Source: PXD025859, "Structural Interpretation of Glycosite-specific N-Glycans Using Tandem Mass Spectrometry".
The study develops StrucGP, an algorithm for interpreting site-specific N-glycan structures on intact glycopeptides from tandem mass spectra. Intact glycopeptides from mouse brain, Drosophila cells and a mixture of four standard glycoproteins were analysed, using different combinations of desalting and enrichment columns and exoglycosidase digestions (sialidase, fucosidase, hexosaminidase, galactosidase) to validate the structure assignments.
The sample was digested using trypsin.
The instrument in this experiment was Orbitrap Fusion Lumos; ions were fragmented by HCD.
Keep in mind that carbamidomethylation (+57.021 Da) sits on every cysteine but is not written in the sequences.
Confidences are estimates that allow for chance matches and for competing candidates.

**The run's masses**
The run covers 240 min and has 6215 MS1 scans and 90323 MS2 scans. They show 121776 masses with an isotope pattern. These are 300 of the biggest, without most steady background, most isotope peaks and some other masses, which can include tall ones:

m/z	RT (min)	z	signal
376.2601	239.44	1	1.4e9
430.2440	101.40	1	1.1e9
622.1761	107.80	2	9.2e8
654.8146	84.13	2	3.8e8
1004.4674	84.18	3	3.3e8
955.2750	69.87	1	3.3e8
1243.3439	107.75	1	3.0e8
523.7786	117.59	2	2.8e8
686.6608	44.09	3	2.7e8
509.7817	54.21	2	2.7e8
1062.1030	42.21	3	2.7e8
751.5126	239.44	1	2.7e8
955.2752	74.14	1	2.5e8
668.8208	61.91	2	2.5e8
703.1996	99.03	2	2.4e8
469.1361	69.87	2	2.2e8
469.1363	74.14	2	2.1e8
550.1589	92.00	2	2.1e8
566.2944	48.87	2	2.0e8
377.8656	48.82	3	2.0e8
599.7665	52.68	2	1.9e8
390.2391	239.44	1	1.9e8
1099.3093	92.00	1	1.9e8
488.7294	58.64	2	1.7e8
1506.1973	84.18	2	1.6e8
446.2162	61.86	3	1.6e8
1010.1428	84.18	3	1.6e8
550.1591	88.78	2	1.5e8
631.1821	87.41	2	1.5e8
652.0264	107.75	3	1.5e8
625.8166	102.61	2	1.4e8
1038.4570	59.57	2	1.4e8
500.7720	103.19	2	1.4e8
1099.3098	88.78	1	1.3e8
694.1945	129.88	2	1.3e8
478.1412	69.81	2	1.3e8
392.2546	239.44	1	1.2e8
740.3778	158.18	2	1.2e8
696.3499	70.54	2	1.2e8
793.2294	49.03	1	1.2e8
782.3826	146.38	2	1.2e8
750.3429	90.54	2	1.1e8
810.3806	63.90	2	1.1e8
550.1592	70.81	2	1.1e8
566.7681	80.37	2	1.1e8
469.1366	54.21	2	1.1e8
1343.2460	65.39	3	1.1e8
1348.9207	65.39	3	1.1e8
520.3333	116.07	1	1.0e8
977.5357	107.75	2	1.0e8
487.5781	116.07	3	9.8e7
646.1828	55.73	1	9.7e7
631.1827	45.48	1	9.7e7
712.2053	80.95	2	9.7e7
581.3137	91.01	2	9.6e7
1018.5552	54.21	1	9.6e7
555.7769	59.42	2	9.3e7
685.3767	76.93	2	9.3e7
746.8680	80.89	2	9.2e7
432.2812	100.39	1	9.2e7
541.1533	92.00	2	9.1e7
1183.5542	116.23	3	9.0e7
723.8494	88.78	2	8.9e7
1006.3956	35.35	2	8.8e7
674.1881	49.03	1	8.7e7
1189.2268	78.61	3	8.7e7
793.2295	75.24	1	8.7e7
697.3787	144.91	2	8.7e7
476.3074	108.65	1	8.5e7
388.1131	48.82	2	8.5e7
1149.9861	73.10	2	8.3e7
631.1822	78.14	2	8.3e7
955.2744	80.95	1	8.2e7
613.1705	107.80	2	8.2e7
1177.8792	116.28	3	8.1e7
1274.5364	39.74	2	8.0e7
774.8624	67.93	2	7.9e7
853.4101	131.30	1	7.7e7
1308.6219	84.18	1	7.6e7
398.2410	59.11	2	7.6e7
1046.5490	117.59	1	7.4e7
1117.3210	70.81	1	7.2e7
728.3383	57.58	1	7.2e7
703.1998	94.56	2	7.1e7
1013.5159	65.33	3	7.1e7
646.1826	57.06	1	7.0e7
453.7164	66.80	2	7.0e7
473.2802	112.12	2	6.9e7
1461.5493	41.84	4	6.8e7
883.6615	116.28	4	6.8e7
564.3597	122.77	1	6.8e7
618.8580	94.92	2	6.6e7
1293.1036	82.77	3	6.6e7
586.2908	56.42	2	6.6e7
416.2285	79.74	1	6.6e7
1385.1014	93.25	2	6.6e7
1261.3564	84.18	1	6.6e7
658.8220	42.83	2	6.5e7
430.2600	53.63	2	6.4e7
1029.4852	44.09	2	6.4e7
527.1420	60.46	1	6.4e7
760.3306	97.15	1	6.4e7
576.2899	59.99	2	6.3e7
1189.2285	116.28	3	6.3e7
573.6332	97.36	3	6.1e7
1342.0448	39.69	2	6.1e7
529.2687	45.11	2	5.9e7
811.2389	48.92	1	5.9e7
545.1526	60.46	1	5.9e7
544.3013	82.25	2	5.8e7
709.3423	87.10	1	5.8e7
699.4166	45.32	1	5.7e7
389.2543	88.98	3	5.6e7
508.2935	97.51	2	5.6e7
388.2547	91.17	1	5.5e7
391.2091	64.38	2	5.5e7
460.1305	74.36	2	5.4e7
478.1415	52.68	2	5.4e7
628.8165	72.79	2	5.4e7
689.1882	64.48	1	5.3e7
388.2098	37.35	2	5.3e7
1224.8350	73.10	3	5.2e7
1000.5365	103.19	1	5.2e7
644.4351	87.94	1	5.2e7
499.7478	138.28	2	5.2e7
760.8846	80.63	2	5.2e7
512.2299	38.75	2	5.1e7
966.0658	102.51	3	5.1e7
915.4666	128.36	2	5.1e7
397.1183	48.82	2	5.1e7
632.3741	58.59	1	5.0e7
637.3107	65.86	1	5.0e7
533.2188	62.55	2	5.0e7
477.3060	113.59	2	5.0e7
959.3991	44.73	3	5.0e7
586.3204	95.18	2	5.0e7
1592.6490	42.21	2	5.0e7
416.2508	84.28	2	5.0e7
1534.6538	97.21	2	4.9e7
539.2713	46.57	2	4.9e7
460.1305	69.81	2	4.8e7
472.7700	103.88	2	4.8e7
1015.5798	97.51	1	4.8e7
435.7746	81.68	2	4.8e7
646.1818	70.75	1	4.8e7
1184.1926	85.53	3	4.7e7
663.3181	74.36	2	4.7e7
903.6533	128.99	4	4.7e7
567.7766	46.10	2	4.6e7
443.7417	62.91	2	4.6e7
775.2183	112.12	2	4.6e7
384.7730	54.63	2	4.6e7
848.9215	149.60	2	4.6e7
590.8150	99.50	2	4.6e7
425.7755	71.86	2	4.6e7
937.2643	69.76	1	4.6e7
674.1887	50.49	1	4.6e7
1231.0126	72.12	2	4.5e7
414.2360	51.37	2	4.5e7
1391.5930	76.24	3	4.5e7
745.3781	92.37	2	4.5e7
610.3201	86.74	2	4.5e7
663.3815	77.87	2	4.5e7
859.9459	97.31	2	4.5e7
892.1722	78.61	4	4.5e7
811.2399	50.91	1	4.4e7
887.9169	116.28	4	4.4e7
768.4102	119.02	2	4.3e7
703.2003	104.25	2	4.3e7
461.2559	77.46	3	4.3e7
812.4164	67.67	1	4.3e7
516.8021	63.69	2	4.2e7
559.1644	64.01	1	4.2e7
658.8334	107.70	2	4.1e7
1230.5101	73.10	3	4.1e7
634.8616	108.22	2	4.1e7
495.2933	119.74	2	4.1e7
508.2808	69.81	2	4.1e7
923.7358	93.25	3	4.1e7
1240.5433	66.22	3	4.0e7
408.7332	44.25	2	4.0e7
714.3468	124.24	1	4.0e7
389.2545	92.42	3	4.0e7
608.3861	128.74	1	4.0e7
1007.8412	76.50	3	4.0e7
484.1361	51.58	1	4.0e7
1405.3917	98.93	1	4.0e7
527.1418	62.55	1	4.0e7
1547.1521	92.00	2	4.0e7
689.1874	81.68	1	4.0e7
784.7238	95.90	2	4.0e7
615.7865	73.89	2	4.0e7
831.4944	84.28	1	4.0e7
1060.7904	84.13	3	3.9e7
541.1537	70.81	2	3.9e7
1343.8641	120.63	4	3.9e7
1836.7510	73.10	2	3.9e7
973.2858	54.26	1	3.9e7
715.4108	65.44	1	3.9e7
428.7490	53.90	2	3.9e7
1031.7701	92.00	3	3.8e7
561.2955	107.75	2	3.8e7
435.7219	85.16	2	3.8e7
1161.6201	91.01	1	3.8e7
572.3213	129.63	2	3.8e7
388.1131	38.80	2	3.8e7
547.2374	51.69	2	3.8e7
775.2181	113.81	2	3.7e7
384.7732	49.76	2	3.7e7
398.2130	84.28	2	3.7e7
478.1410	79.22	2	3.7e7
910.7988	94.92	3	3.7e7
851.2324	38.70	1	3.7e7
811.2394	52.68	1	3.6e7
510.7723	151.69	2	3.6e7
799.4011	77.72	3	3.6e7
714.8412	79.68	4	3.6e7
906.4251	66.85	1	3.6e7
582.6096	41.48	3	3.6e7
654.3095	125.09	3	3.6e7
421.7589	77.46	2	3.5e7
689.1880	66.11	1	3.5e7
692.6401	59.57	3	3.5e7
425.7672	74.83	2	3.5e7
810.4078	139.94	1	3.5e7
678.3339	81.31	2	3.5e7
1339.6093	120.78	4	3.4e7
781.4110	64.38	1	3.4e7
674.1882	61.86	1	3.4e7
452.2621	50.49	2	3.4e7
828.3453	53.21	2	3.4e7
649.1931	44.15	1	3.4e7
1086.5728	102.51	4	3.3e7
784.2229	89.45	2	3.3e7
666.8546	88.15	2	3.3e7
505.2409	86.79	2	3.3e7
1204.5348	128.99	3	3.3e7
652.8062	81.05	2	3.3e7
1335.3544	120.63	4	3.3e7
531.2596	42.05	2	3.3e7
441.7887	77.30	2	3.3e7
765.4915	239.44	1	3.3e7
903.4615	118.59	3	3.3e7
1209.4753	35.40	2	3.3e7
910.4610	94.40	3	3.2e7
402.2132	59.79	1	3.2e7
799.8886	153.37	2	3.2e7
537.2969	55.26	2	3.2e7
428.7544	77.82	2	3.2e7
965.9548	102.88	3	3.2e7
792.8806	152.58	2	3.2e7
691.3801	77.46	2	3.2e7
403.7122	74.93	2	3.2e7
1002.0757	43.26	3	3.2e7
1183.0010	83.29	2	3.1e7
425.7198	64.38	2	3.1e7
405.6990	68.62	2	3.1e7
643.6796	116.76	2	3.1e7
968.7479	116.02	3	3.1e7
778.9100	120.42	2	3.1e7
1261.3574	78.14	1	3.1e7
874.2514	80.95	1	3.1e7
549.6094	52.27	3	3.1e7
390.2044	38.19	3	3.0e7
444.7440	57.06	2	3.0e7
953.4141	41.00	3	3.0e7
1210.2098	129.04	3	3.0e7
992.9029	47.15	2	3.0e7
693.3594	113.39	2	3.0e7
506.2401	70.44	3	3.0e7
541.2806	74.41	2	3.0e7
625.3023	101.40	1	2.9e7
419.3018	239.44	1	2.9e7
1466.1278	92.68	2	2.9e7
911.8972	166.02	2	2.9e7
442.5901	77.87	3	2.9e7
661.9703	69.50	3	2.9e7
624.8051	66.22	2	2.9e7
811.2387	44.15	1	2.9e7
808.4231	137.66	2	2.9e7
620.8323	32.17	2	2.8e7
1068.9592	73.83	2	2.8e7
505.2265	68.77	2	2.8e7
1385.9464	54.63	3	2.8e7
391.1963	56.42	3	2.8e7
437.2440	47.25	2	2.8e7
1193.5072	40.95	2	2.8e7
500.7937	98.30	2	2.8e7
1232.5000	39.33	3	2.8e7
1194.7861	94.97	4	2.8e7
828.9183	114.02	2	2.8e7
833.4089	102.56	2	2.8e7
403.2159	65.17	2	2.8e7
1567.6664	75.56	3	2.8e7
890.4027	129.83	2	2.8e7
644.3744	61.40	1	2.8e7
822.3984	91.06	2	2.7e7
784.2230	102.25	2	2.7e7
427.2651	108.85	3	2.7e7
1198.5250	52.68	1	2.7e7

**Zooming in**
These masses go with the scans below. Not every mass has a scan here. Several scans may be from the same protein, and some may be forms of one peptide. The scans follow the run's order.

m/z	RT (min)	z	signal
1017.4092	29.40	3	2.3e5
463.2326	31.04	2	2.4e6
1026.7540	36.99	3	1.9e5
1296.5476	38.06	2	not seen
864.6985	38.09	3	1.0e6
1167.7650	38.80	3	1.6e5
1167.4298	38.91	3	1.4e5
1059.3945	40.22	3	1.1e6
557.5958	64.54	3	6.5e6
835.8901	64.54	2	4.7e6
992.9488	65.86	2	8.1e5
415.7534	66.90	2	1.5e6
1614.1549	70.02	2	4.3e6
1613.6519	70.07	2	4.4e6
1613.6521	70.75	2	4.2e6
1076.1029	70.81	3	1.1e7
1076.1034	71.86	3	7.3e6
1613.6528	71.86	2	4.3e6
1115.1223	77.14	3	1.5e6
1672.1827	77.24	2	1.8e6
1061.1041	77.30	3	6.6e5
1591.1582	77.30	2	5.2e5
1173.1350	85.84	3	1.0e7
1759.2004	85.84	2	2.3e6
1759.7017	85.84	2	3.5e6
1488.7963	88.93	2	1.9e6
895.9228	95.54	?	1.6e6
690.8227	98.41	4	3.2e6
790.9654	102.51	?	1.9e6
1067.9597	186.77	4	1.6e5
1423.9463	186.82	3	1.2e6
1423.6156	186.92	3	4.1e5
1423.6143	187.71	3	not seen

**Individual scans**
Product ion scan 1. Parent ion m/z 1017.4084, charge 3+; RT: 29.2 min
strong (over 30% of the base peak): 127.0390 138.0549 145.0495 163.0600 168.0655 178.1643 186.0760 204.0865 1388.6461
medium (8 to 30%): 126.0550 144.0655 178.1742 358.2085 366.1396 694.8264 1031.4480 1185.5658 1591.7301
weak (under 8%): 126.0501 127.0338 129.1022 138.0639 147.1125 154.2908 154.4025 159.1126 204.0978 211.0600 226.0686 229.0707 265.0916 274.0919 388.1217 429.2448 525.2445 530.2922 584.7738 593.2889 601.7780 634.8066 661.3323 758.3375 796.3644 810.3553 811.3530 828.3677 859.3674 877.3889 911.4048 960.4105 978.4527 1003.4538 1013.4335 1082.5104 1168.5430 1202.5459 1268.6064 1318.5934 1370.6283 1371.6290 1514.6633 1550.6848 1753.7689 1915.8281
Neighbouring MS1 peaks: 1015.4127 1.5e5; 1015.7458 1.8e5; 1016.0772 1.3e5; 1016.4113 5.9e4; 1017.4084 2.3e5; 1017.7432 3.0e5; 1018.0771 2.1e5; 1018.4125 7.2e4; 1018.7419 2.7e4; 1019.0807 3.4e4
Fragment ions: y1 +K 147.11; y3 +PN 358.21; y4 +A 429.24; y5 +T 530.29; y6 +M 661.33; b5 525.24; b8 +MTA 828.37; y1-H2O 129.10; b8-H2O 810.36; a2 159.11; HexNAc fragment oxonium 138.05; HexNAc fragment oxonium 144.07; HexNAc-2H2O oxonium 168.07; HexNAc-H2O oxonium 186.08; HexNAc oxonium 204.09; HexHexNAc oxonium 366.14; Y0²⁺ 593.29; Y1²⁺ 694.83; Y2²⁺ 796.36; Y3²⁺ 877.39; Y0 1185.57; Y1 1388.65; Y2 1591.73; Y3 1753.77; Y4 1915.83
Suggested sequence: SVSHN(+1864.63)MTAPNK (confidence 90%)

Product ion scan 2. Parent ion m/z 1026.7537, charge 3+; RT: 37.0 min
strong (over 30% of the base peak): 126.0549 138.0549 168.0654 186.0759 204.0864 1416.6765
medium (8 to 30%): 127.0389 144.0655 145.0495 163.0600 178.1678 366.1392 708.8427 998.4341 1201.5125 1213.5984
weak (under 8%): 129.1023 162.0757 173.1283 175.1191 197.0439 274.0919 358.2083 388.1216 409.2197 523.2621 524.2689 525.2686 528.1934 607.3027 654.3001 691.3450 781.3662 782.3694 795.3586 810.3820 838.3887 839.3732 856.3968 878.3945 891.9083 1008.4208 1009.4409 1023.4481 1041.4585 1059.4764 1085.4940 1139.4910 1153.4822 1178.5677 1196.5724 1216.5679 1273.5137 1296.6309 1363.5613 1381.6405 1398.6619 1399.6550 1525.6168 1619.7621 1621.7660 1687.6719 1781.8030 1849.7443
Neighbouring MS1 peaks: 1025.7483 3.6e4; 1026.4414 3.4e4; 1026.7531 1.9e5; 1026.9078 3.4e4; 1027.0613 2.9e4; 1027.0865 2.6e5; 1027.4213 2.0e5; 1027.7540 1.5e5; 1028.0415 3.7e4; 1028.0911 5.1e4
Fragment ions: y3 +PNK 358.21; y6 +MTT 691.35; b4 409.22; b5 +N 523.26; b6 +M 654.30; b8 +TT 856.40; y1-H2O 129.10; b8-H2O 838.39; b8-NH3 839.37; a2 173.13; HexNAc fragment oxonium 138.05; HexNAc fragment oxonium 144.07; HexNAc-2H2O oxonium 168.07; HexNAc-H2O oxonium 186.08; HexNAc oxonium 204.09; HexHexNAc oxonium 366.14; Hex2HexNAc oxonium 528.19; Y0²⁺ 607.30; Y1²⁺ 708.84; Y2²⁺ 810.38; Y0 1213.60; Y1 1416.68; Y2 1619.76; Y3 1781.80
Suggested sequence: SIAHN(+1864.63)MTTPNK (confidence 90%)

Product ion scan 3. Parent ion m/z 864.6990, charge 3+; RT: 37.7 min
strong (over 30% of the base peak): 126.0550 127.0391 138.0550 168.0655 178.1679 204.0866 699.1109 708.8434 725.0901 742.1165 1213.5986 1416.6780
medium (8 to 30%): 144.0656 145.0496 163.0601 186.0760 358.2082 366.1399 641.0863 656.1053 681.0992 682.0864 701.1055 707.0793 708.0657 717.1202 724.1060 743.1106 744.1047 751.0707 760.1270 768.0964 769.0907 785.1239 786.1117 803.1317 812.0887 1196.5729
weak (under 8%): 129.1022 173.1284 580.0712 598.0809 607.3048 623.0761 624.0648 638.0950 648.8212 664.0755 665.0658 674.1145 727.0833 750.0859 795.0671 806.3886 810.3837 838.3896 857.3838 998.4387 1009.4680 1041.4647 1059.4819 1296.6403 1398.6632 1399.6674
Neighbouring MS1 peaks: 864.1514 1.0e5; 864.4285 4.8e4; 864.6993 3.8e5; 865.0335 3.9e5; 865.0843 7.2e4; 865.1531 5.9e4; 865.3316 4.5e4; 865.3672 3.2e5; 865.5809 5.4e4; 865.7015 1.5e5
Fragment ions: -
Suggested sequence: unidentified

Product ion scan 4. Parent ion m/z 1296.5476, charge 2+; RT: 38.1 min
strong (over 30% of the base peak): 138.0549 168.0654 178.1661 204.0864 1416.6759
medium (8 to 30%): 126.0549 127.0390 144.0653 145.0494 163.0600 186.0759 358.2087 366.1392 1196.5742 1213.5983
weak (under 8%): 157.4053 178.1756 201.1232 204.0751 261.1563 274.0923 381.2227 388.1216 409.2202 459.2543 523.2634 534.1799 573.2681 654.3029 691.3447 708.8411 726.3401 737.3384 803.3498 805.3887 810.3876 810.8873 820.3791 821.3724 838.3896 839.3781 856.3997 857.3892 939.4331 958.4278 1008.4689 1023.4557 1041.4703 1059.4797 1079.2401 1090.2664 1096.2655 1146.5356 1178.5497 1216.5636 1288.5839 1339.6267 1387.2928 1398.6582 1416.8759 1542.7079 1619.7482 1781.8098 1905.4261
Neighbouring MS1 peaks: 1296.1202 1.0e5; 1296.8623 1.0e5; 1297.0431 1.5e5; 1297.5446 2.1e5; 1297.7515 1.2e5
Fragment ions: y2 +NK 261.16; y3 +P 358.21; y4 +T 459.25; y6 +MT 691.34; y7 +N 805.39; b2 +SI 201.12; b4 +AH 409.22; b5 +N 523.26; b6 +M 654.30; b8 +TT 856.40; b7-H2O 737.34; b8-H2O 838.39; b8-NH3 839.38; a4 381.22; HexNAc fragment oxonium 138.05; HexNAc fragment oxonium 144.07; HexNAc-2H2O oxonium 168.07; HexNAc-H2O oxonium 186.08; HexNAc oxonium 204.09; HexHexNAc oxonium 366.14; Y1²⁺ 708.84; Y2²⁺ 810.39; Y0 1213.60; Y1 1416.68; Y2 1619.75; Y3 1781.81; Y2²⁺ iso1 810.89
Suggested sequence: SIAHN(+1378.48)MTTPNK (confidence 90%)

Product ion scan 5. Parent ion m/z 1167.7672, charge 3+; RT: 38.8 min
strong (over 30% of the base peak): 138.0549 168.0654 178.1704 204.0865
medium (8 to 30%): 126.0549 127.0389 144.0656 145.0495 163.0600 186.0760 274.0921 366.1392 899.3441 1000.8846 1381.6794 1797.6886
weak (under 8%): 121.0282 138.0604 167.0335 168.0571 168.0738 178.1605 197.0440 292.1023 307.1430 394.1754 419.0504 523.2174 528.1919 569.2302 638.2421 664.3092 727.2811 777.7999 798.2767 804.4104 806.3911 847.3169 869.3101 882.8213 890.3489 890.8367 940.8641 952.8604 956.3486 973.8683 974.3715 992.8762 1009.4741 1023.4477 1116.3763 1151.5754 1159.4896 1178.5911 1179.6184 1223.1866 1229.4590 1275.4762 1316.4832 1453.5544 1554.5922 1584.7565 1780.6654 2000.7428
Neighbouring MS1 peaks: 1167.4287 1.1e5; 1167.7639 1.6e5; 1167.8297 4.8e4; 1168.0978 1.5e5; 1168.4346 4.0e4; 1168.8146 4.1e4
Fragment ions: y2 +CK 307.14; y3 +S 394.18; y4 +E 523.22; y5 +D 638.24; y6 +C 798.28; y7 +A 869.31; y8 +S 956.35; y9 +C 1116.38; y10 +I 1229.46; y11 +S 1316.48; y12 +H 1453.55; y12²⁺ 727.28; y13 +T 1554.59; y13²⁺ 777.80; b5 569.23; b11 1275.48; b6-H2O 664.31; HexNAc fragment oxonium 138.05; HexNAc fragment oxonium 144.07; HexNAc-2H2O oxonium 168.07; HexNAc-H2O oxonium 186.08; HexNAc oxonium 204.09; HexHexNAc oxonium 366.14; Hex2HexNAc oxonium 528.19; Y0²⁺ 899.34; Y1²⁺ 1000.88; Y0 1797.69; Y1 2000.74
Suggested sequence: NETHSICSACDESCK plus an N-glycan near 1703 Da; its composition is open, taking the precursor as the M+1 isotope peak (confidence 90%)

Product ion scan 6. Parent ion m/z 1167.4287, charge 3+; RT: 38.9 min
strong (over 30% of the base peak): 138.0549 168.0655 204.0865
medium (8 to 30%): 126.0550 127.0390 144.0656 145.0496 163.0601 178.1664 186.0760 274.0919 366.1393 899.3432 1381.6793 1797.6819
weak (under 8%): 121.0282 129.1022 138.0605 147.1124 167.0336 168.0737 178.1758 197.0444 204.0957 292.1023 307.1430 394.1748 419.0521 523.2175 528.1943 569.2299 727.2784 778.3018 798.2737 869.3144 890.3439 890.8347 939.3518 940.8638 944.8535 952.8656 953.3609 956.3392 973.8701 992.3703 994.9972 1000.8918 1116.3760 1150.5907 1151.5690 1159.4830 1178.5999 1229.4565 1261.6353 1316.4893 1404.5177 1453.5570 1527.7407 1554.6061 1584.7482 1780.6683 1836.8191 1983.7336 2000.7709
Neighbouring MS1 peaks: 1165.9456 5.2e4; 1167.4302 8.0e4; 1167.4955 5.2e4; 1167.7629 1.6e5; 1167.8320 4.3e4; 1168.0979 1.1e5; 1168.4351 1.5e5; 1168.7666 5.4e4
Fragment ions: y1 +K 147.11; y2 +C 307.14; y3 +S 394.17; y4 +E 523.22; y6 +CD 798.27; y7 +A 869.31; y8 +S 956.34; y9 +C 1116.38; y10 +I 1229.46; y11 +S 1316.49; y12 +H 1453.56; y12²⁺ 727.28; y13 +T 1554.61; b5 569.23; b12 1404.52; y1-H2O 129.10; HexNAc fragment oxonium 138.05; HexNAc fragment oxonium 144.07; HexNAc-2H2O oxonium 168.07; HexNAc-H2O oxonium 186.08; HexNAc oxonium 204.09; HexHexNAc oxonium 366.14; Hex2HexNAc oxonium 528.19; Y0²⁺ 899.34; Y1²⁺ 1000.89; Y0 1797.68; Y1 2000.77
Suggested sequence: NETHSICSACDESCK with an N-glycan of about 1703 Da, composition not settled (confidence 90%)

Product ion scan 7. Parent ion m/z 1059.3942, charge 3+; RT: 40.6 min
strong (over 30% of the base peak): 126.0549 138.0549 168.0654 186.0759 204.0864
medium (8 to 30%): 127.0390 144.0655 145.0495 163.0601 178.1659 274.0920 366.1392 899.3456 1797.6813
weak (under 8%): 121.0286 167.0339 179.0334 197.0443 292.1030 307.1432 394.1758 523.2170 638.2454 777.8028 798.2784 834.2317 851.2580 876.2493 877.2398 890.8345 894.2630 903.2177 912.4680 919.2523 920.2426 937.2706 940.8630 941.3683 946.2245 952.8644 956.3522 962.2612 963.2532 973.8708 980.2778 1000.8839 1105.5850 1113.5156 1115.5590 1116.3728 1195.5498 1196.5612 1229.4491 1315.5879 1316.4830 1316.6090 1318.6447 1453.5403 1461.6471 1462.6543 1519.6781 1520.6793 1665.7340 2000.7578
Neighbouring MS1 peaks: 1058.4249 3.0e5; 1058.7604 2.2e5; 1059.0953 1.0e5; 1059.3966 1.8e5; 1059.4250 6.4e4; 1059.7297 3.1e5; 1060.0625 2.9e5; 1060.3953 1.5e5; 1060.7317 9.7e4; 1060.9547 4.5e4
Fragment ions: y2 +CK 307.14; y3 +S 394.18; y4 +E 523.22; y5 +D 638.25; y6 +C 798.28; y8 +SA 956.35; y9 +C 1116.37; y10 +I 1229.45; y11 +S 1316.48; y12 +H 1453.54; y13²⁺ +T 777.80; HexNAc fragment oxonium 138.05; HexNAc fragment oxonium 144.07; HexNAc-2H2O oxonium 168.07; HexNAc-H2O oxonium 186.08; HexNAc oxonium 204.09; HexHexNAc oxonium 366.14; Y0²⁺ 899.35; Y1²⁺ 1000.88; Y0 1797.68; Y1 2000.76
Suggested sequence: NETHSICSACDESCK plus an N-glycan near 1378 Da; its composition is open (confidence 90%)

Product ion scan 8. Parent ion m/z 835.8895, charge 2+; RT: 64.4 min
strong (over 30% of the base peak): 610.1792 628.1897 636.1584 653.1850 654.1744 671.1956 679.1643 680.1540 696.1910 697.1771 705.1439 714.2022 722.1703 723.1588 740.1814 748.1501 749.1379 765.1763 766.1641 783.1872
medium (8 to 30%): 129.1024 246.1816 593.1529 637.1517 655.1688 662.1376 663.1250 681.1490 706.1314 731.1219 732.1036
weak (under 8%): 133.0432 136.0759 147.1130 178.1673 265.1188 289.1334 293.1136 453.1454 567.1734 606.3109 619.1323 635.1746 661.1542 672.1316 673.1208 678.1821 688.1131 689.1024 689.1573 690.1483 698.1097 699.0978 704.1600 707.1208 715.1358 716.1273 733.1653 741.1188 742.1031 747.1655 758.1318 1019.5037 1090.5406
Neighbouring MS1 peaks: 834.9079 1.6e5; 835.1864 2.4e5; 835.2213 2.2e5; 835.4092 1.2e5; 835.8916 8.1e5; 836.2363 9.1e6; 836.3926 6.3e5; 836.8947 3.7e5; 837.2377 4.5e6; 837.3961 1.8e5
Fragment ions: y1 +K 147.11; y2 +V 246.18; y6 606.31; y10 1019.50; y11 +A 1090.54; b2 +YE 293.11; b3 +C 453.15; y1-H2O 129.10; a2 265.12; immonium C(cam) 133.04; immonium Y 136.08
Suggested sequence: YECKAANEVSSADVK (confidence 90%)

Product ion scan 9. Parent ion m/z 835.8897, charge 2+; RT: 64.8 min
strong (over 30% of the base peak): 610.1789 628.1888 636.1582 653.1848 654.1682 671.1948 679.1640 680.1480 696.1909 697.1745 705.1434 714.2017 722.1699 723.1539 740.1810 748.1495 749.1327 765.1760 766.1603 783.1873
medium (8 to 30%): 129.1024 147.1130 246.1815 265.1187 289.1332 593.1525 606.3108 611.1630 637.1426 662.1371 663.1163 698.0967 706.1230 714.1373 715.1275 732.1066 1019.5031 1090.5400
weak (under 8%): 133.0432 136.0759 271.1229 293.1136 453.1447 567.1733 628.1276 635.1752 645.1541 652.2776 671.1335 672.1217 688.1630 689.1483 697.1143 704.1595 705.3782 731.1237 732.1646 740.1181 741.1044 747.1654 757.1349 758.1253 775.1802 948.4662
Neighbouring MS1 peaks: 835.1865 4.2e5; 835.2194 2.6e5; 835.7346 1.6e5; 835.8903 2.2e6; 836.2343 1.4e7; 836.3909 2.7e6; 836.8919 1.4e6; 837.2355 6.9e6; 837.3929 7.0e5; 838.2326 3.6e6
Same precursor as scan 8 and at about the same time. Shared peaks include scan 8's b2, b3, y1, y2, y6, y10 and y11.
Fragment ions: y1 +K 147.11; y2 +V 246.18; y6 606.31; y7 +V 705.38; y9 +NE 948.47; y10 +A 1019.50; y11 +A 1090.54; b2 +YE 293.11; b3 +C 453.14; b5 +KA 652.28; y1-H2O 129.10; a2 265.12; immonium C(cam) 133.04; immonium Y 136.08
Suggested sequence: YECKAANEVSSADVK (confidence 90%)

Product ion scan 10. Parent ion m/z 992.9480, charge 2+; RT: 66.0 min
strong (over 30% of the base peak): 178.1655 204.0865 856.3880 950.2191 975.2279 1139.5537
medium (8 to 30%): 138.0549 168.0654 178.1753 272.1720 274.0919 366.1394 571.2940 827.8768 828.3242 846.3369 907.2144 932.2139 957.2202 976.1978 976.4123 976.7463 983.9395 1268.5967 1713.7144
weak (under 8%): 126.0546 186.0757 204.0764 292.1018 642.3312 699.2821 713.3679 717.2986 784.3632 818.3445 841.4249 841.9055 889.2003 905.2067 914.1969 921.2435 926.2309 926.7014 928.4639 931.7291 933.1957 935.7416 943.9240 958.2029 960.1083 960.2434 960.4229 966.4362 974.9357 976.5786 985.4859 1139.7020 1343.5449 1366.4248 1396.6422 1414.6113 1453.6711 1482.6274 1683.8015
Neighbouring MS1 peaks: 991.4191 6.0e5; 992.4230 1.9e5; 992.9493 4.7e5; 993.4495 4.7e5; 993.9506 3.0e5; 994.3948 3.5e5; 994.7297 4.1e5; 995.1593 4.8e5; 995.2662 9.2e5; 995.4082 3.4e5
Fragment ions: y2 +PR 272.17; y6 571.29; y7 +A 642.33; y8 +A 713.37; y9 +Q 841.42; y10 +S 928.46; y11 +G 985.49; y13 +PG 1139.55; y14 +E 1268.60; y15 +Q 1396.64; y16 +G 1453.67; y18²⁺ +GG 784.36; y19²⁺ +S 827.88; y20²⁺ +G 856.39; b8 717.30; b9 +E 846.34; b15 1343.54; b16 +A 1414.61; b20 1713.71; b8-H2O 699.28; b9-H2O 828.32; a9 818.34; parent-H2O²⁺ 983.94
Suggested sequence: SWGSGGGQEPGGSQAAGGGQPR (confidence 99%)

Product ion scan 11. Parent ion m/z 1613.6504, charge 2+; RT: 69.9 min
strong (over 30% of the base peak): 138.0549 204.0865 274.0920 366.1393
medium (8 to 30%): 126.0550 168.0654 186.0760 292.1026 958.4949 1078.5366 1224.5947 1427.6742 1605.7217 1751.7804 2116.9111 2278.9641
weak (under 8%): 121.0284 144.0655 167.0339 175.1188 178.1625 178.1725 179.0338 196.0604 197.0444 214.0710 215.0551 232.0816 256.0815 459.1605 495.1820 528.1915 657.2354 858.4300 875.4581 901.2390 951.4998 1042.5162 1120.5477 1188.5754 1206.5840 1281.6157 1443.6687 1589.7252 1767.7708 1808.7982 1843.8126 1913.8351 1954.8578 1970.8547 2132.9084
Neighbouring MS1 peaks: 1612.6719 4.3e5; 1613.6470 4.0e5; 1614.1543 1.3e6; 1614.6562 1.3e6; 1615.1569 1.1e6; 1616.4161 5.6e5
Fragment ions: -
Suggested sequence: none found

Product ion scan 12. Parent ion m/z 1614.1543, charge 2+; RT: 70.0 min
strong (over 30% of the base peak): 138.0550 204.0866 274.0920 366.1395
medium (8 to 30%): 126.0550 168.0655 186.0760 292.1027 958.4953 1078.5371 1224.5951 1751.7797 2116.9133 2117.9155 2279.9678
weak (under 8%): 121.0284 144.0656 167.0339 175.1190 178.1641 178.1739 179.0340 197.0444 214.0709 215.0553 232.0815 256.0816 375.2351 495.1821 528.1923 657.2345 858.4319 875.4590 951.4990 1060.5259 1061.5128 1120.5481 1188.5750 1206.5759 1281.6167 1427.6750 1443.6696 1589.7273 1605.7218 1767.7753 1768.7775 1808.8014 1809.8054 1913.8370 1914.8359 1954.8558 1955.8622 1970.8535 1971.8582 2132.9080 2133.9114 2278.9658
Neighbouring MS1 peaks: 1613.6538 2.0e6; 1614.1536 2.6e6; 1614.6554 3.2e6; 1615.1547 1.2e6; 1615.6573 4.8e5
Fragment ions: y1 +R 175.12; y3 +TV 375.24; HexNAc fragment oxonium 138.06; HexNAc fragment oxonium 144.07; HexNAc-2H2O oxonium 168.07; HexNAc-H2O oxonium 186.08; HexNAc oxonium 204.09; NeuAc-H2O oxonium 274.09; NeuAc oxonium 292.10; HexHexNAc oxonium 366.14; Hex2HexNAc oxonium 528.19; HexHexNAcNeuAc oxonium 657.23; Y0 875.46; Y1 1078.54; Y1+Fuc 1224.60; Y2 1281.62; Y2+Fuc 1427.68; Y3 1443.67; Y4 1605.72; Y5 1767.78; Y5 iso1 1768.78
Suggested sequence: GTDN(+2350.83)ITVR at M+1 (confidence 90%)

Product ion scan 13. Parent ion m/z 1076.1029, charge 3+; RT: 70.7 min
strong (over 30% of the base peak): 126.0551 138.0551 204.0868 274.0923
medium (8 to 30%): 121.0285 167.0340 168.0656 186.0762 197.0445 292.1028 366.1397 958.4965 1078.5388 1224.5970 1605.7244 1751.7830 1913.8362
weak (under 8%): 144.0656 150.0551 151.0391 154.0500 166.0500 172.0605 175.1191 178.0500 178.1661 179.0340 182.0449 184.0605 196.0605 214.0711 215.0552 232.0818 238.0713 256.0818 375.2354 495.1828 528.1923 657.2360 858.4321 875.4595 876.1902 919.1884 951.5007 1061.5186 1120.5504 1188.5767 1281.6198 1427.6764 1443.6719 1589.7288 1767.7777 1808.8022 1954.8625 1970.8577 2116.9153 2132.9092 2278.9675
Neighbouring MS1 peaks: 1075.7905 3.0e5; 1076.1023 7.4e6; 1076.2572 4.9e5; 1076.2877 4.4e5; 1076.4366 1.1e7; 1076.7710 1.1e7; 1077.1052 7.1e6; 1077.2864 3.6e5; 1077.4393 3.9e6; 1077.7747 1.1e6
Fragment ions: y1 +R 175.12; y3 +TV 375.24; HexNAc fragment oxonium 138.06; HexNAc fragment oxonium 144.07; HexNAc-2H2O oxonium 168.07; HexNAc-H2O oxonium 186.08; HexNAc oxonium 204.09; NeuAc-H2O oxonium 274.09; NeuAc oxonium 292.10; HexHexNAc oxonium 366.14; Hex2HexNAc oxonium 528.19; HexHexNAcNeuAc oxonium 657.24; Y0 875.46; Y1 1078.54; Y1+Fuc 1224.60; Y2 1281.62; Y2+Fuc 1427.68; Y3 1443.67; Y4 1605.72; Y5 1767.78
Suggested sequence: GTDN(+2350.83)ITVR (confidence 90%)

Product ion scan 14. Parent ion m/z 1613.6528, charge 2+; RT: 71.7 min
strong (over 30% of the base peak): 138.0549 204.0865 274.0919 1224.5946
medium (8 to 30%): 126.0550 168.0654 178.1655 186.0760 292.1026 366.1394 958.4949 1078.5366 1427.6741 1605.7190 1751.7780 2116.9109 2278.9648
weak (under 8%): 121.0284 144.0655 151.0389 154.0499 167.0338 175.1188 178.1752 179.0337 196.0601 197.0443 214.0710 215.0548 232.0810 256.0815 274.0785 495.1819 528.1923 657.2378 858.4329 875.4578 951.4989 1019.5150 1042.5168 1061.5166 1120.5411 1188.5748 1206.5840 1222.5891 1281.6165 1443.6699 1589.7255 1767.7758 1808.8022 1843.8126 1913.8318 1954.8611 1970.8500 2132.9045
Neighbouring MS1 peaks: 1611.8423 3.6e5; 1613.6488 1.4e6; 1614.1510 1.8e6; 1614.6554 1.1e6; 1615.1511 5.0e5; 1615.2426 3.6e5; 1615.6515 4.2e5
Fragment ions: -
Suggested sequence: no peptide assigned

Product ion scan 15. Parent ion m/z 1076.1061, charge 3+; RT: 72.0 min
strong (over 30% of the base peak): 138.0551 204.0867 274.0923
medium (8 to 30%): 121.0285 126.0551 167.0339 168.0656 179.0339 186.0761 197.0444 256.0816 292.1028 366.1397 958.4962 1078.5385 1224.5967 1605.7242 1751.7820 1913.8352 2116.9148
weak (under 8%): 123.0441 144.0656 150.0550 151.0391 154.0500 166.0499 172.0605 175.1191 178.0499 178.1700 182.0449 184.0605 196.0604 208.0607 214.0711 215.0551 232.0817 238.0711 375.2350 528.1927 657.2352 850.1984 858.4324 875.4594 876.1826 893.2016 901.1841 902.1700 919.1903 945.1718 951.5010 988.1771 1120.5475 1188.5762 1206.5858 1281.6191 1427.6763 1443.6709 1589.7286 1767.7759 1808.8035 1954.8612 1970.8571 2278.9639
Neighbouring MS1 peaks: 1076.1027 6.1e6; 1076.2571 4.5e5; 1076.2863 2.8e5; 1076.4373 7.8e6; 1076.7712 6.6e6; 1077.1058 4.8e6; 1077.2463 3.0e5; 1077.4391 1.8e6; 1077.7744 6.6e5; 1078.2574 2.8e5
Fragment ions: y1 +R 175.12; y3 +TV 375.24; HexNAc fragment oxonium 138.06; HexNAc fragment oxonium 144.07; HexNAc-2H2O oxonium 168.07; HexNAc-H2O oxonium 186.08; HexNAc oxonium 204.09; NeuAc-H2O oxonium 274.09; NeuAc oxonium 292.10; HexHexNAc oxonium 366.14; Hex2HexNAc oxonium 528.19; HexHexNAcNeuAc oxonium 657.24; Y0 875.46; Y1 1078.54; Y1+Fuc 1224.60; Y2 1281.62; Y2+Fuc 1427.68; Y3 1443.67; Y4 1605.72; Y5 1767.78
Suggested sequence: GTDN(+2350.83)ITVR (confidence 90%)

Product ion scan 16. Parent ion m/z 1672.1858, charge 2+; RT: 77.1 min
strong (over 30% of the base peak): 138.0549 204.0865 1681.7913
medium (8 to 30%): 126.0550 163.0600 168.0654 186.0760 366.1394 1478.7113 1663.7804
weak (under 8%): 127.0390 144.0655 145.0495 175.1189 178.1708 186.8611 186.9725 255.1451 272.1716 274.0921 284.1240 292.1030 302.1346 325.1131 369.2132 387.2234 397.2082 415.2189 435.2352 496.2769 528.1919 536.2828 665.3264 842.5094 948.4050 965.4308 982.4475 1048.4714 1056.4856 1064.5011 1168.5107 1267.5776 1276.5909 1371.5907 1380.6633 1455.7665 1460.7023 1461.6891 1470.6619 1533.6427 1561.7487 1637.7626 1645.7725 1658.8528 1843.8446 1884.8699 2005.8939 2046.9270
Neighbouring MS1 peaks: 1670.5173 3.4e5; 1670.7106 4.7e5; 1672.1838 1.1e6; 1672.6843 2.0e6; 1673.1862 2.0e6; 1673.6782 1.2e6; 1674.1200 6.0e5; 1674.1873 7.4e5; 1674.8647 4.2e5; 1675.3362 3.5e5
Fragment ions: y1 +R 175.12; y2 +P 272.17; y3 +Y 435.24; y4 +T 536.28; y5 +E 665.33; y8 +GEN 965.43; y9 +V 1064.50; b3 +EAT 302.13; b4 +I 415.22; y2-NH3 255.15; y8-NH3 948.41; b3-H2O 284.12; b4-H2O 397.21; b5-H2O 496.28; a4 387.22; HexNAc fragment oxonium 138.05; HexNAc fragment oxonium 144.07; HexNAc-2H2O oxonium 168.07; HexNAc-H2O oxonium 186.08; HexNAc oxonium 204.09; HexHexNAc oxonium 366.14; Hex2HexNAc oxonium 528.19; Y0 1478.71; Y1 1681.79; Y2 1884.87; Y3 2046.93
Suggested sequence: EATIVGENETYPR carrying about 1865 Da of N-glycan of unsettled composition (confidence 90%)

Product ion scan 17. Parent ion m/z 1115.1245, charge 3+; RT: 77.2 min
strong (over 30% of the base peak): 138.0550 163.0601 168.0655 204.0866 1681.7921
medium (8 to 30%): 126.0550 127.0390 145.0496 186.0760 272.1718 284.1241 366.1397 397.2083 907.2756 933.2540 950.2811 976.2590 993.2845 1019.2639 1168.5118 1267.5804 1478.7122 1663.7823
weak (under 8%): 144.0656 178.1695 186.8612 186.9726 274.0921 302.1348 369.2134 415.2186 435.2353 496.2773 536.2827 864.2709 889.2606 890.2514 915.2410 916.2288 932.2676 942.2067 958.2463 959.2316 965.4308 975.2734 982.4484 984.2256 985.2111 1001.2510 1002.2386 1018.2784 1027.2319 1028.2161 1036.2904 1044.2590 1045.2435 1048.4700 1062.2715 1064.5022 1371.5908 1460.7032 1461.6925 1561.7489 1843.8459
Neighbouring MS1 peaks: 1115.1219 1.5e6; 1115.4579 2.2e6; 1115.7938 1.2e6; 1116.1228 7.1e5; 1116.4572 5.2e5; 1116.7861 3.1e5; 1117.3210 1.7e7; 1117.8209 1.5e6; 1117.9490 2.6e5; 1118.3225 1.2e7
Fragment ions: y2 +PR 272.17; y3 +Y 435.24; y4 +T 536.28; y8 965.43; y9 +V 1064.50; b3 +EAT 302.13; b4 +I 415.22; b3-H2O 284.12; b4-H2O 397.21; b5-H2O 496.28; HexNAc fragment oxonium 138.06; HexNAc fragment oxonium 144.07; HexNAc-2H2O oxonium 168.07; HexNAc-H2O oxonium 186.08; HexNAc oxonium 204.09; HexHexNAc oxonium 366.14; Y0 1478.71; Y1 1681.79
Suggested sequence: EATIVGEN(+1864.63)ETYPR (confidence 90%)

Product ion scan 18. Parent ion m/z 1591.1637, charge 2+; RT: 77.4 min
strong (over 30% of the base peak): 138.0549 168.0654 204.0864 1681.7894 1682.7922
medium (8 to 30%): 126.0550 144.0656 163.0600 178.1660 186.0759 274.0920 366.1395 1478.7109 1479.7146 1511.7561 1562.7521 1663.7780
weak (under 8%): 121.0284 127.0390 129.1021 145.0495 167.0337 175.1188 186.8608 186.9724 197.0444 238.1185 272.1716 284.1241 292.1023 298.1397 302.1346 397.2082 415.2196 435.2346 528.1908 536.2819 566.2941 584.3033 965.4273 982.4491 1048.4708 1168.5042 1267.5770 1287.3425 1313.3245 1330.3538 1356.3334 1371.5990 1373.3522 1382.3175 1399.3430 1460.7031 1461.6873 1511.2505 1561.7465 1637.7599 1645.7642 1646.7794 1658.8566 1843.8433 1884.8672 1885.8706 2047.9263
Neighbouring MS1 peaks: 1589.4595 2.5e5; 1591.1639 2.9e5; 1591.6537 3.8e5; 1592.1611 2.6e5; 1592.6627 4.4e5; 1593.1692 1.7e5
Fragment ions: y1 +R 175.12; y2 +P 272.17; y3 +Y 435.23; y4 +T 536.28; y8 965.43; b3 +EAT 302.13; b4 +I 415.22; b3-H2O 284.12; b4-H2O 397.21; HexNAc fragment oxonium 138.05; HexNAc fragment oxonium 144.07; HexNAc-2H2O oxonium 168.07; HexNAc-H2O oxonium 186.08; HexNAc oxonium 204.09; HexHexNAc oxonium 366.14; Hex2HexNAc oxonium 528.19; Y0 1478.71; Y1 1681.79; Y2 1884.87; Y0 iso1 1479.71; Y1 iso1 1682.79; Y2 iso1 1885.87
Suggested sequence: EATIVGENETYPR plus an N-glycan near 1703 Da; its composition is open (confidence 90%)

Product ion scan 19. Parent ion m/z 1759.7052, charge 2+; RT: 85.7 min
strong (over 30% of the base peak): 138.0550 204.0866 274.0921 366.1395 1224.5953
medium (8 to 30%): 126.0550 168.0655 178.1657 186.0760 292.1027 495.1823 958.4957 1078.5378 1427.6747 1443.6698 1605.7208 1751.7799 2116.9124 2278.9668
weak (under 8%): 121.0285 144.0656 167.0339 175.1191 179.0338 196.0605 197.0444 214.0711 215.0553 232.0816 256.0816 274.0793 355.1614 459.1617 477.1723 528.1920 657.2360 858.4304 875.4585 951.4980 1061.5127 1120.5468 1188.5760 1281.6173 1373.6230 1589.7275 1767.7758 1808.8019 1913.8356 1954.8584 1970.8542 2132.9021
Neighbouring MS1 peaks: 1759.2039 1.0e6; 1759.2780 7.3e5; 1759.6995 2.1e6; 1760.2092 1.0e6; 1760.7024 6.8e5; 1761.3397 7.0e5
Fragment ions: -
Suggested sequence: unknown

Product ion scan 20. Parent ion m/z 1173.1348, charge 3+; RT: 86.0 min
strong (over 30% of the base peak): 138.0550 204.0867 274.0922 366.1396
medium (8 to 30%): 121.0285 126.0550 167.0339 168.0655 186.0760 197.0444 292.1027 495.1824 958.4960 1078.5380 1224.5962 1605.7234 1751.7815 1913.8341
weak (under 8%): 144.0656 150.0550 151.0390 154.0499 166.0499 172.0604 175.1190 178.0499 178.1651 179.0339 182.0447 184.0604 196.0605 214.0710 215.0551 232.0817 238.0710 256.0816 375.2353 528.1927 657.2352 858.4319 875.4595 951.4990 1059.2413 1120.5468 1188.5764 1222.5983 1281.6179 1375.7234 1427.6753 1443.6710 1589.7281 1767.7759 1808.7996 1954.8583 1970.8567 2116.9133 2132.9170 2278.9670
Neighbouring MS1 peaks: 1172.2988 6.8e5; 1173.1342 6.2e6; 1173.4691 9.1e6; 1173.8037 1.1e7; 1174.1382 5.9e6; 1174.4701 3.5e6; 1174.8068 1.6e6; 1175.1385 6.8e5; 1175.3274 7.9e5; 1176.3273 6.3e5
Fragment ions: y1 +R 175.12; y3 +TV 375.24; HexNAc fragment oxonium 138.06; HexNAc fragment oxonium 144.07; HexNAc-2H2O oxonium 168.07; HexNAc-H2O oxonium 186.08; HexNAc oxonium 204.09; NeuAc-H2O oxonium 274.09; NeuAc oxonium 292.10; HexHexNAc oxonium 366.14; Hex2HexNAc oxonium 528.19; HexHexNAcNeuAc oxonium 657.24; Y0 875.46; Y1 1078.54; Y1+Fuc 1224.60; Y2 1281.62; Y2+Fuc 1427.68; Y3 1443.67; Y4 1605.72; Y5 1767.78
Suggested sequence: GTDN(+2641.93)ITVR (confidence 90%)

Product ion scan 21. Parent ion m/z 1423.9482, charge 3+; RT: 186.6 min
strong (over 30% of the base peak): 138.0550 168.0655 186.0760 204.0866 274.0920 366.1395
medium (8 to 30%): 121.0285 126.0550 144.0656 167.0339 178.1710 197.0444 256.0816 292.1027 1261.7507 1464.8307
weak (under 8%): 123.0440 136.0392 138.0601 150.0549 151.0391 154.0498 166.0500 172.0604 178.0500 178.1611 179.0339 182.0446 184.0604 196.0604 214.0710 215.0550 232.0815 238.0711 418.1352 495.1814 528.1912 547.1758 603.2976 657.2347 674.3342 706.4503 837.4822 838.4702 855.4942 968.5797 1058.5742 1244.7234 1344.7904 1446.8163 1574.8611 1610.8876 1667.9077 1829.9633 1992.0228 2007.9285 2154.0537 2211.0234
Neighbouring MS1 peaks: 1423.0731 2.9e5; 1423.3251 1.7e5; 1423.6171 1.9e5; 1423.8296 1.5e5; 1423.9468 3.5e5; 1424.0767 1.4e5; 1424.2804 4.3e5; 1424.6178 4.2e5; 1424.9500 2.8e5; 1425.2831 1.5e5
Fragment ions: y6 706.45; b9 855.49; b10 +L 968.58; b9-H2O 837.48; b9-NH3 838.47; HexNAc fragment oxonium 138.06; HexNAc fragment oxonium 144.07; HexNAc-2H2O oxonium 168.07; HexNAc-H2O oxonium 186.08; HexNAc oxonium 204.09; NeuAc-H2O oxonium 274.09; NeuAc oxonium 292.10; HexHexNAc oxonium 366.14; Hex2HexNAc oxonium 528.19; HexHexNAcNeuAc oxonium 657.23; Y0 1261.75; Y1 1464.83; Y1+Fuc 1610.89; Y2 1667.91; Y3 1829.96; Y4 1992.02; Y5 2154.05
Suggested sequence: LGVTN(+3007.06)ASLVLFK at M+1 (confidence 90%)

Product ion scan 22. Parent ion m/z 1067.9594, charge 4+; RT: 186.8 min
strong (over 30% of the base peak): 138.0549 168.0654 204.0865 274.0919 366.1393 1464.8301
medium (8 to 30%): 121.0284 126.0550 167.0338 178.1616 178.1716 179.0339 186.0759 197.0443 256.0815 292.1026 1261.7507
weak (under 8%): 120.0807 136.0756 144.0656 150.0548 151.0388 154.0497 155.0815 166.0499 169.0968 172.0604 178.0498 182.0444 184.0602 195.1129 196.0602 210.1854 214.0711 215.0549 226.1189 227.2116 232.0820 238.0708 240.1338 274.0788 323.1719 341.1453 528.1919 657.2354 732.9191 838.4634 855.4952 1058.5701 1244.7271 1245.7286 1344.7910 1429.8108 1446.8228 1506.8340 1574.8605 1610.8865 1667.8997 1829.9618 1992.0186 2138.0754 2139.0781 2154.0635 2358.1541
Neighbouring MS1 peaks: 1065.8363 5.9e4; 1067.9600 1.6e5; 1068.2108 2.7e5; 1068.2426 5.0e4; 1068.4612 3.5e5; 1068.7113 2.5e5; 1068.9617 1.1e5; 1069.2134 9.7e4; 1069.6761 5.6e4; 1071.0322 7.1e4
Fragment ions: -
Suggested sequence: unknown

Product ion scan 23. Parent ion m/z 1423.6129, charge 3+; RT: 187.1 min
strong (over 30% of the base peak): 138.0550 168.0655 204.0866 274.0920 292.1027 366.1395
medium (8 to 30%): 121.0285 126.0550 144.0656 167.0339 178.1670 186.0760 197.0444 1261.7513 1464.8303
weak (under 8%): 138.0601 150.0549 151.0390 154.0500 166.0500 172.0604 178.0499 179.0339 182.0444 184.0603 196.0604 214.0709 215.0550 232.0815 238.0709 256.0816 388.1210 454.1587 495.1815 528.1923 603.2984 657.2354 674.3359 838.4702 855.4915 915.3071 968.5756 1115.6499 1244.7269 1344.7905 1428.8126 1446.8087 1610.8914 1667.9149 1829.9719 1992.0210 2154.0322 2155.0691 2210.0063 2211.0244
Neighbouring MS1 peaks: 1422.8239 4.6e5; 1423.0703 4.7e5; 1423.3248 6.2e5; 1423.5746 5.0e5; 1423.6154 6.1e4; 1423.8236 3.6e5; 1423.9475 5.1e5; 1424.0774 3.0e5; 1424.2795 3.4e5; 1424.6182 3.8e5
Fragment ions: b9 855.49; b10 +L 968.58; b11 +F 1115.65; b9-NH3 838.47; HexNAc fragment oxonium 138.06; HexNAc fragment oxonium 144.07; HexNAc-2H2O oxonium 168.07; HexNAc-H2O oxonium 186.08; HexNAc oxonium 204.09; NeuAc-H2O oxonium 274.09; NeuAc oxonium 292.10; HexHexNAc oxonium 366.14; Hex2HexNAc oxonium 528.19; HexHexNAcNeuAc oxonium 657.24; Y0 1261.75; Y1 1464.83; Y1+Fuc 1610.89; Y2 1667.91; Y3 1829.97; Y4 1992.02; Y5 2154.03
Suggested sequence: LGVTN(+3007.06)ASLVLFK (confidence 90%)

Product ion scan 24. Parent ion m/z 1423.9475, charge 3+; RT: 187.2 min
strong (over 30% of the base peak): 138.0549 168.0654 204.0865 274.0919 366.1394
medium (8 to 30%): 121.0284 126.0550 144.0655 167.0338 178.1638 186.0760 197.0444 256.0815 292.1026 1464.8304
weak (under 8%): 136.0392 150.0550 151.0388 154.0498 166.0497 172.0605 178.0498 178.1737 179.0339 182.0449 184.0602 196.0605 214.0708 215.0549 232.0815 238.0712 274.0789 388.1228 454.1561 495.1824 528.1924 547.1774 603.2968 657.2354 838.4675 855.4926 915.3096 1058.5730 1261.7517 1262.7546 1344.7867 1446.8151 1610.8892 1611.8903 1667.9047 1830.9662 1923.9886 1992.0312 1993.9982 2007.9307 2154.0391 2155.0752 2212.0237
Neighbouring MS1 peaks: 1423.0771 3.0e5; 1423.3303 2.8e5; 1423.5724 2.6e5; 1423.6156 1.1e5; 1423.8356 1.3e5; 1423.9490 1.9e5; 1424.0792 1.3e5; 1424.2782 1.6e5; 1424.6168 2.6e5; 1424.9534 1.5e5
Fragment ions: -
Suggested sequence: none found

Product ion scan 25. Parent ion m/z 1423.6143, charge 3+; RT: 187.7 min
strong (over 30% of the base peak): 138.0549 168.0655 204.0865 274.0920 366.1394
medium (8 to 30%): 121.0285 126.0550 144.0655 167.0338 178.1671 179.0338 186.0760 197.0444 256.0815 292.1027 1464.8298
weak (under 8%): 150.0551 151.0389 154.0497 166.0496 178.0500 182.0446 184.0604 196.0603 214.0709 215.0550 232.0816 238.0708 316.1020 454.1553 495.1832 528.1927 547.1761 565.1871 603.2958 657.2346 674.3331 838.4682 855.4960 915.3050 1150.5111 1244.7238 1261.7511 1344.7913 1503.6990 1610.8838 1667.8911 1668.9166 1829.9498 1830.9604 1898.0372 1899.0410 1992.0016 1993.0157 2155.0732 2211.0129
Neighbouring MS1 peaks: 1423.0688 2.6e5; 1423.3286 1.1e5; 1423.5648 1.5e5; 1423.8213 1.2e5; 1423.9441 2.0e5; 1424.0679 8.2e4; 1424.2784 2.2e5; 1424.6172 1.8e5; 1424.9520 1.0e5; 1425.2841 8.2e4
Fragment ions: -
Suggested sequence: no reliable match

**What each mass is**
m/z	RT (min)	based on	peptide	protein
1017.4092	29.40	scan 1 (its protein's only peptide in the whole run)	SVSHN(+1864.63)MTAPNK	Gabra4 (rests on one peptide)
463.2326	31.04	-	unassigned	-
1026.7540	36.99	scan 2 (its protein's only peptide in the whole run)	SIAHN(+1864.63)MTTPNK	Gabra5 (or a close relative) (rests on one peptide)
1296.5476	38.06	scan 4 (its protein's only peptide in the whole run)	SIAHN(+1378.48)MTTPNK	Gabra5 (or a close relative) (rests on one peptide)
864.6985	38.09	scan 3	unassigned	-
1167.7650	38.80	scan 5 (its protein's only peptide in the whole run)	NETHSICSACDESCK, glycosylated (about 1703 Da of glycan, composition uncertain), taking the precursor as the M+1 isotope peak	Creld2 (rests on one peptide)
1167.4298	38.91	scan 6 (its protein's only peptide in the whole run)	NETHSICSACDESCK, glycosylated (about 1703 Da of glycan, composition uncertain)	Creld2 (rests on one peptide)
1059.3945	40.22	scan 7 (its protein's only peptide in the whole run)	NETHSICSACDESCK, glycosylated (about 1378 Da of glycan, composition uncertain)	Creld2 (rests on one peptide)
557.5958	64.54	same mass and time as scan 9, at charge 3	YECKAANEVSSADVK	Lsamp
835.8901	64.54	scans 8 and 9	YECKAANEVSSADVK	Lsamp
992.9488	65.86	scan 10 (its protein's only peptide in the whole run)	SWGSGGGQEPGGSQAAGGGQPR	Rell2 (rests on one peptide)
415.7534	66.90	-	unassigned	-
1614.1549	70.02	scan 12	GTDN(+2350.83)ITVR at M+1	Lsamp (or a close relative)
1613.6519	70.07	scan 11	unassigned	-
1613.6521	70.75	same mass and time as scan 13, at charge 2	GTDN(+2350.83)ITVR	Lsamp (or a close relative)
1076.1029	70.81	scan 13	GTDN(+2350.83)ITVR	Lsamp (or a close relative)
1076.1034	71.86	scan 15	GTDN(+2350.83)ITVR	Lsamp (or a close relative)
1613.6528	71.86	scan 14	unassigned	-
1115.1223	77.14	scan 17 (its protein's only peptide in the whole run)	EATIVGEN(+1864.63)ETYPR	Sel1l (rests on one peptide)
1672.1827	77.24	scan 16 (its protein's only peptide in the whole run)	EATIVGENETYPR with an N-glycan of about 1865 Da, composition not settled	Sel1l (rests on one peptide)
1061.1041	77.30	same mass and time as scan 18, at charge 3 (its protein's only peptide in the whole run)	EATIVGENETYPR with an N-glycan of about 1703 Da, composition not settled	Sel1l (rests on one peptide)
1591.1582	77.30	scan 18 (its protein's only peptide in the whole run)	EATIVGENETYPR plus an N-glycan near 1703 Da; its composition is open	Sel1l (rests on one peptide)
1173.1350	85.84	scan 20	GTDN(+2641.93)ITVR	Lsamp (or a close relative)
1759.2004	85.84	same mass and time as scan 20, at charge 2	GTDN(+2641.93)ITVR	Lsamp (or a close relative)
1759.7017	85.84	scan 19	unassigned	-
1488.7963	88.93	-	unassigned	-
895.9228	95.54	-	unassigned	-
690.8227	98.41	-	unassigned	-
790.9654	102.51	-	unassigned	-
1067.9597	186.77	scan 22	unassigned	-
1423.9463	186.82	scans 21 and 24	LGVTN(+3007.06)ASLVLFK at M+1	a variant or close relative of Lsamp
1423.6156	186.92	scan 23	LGVTN(+3007.06)ASLVLFK	a variant or close relative of Lsamp
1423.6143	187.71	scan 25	unassigned	-

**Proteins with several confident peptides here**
- Scans 8, 9, 12, 13, 15, 20, 21 and 23: 3 peptides of Limbic system-associated membrane protein (Lsamp, Q8BLK3) or of its close relatives.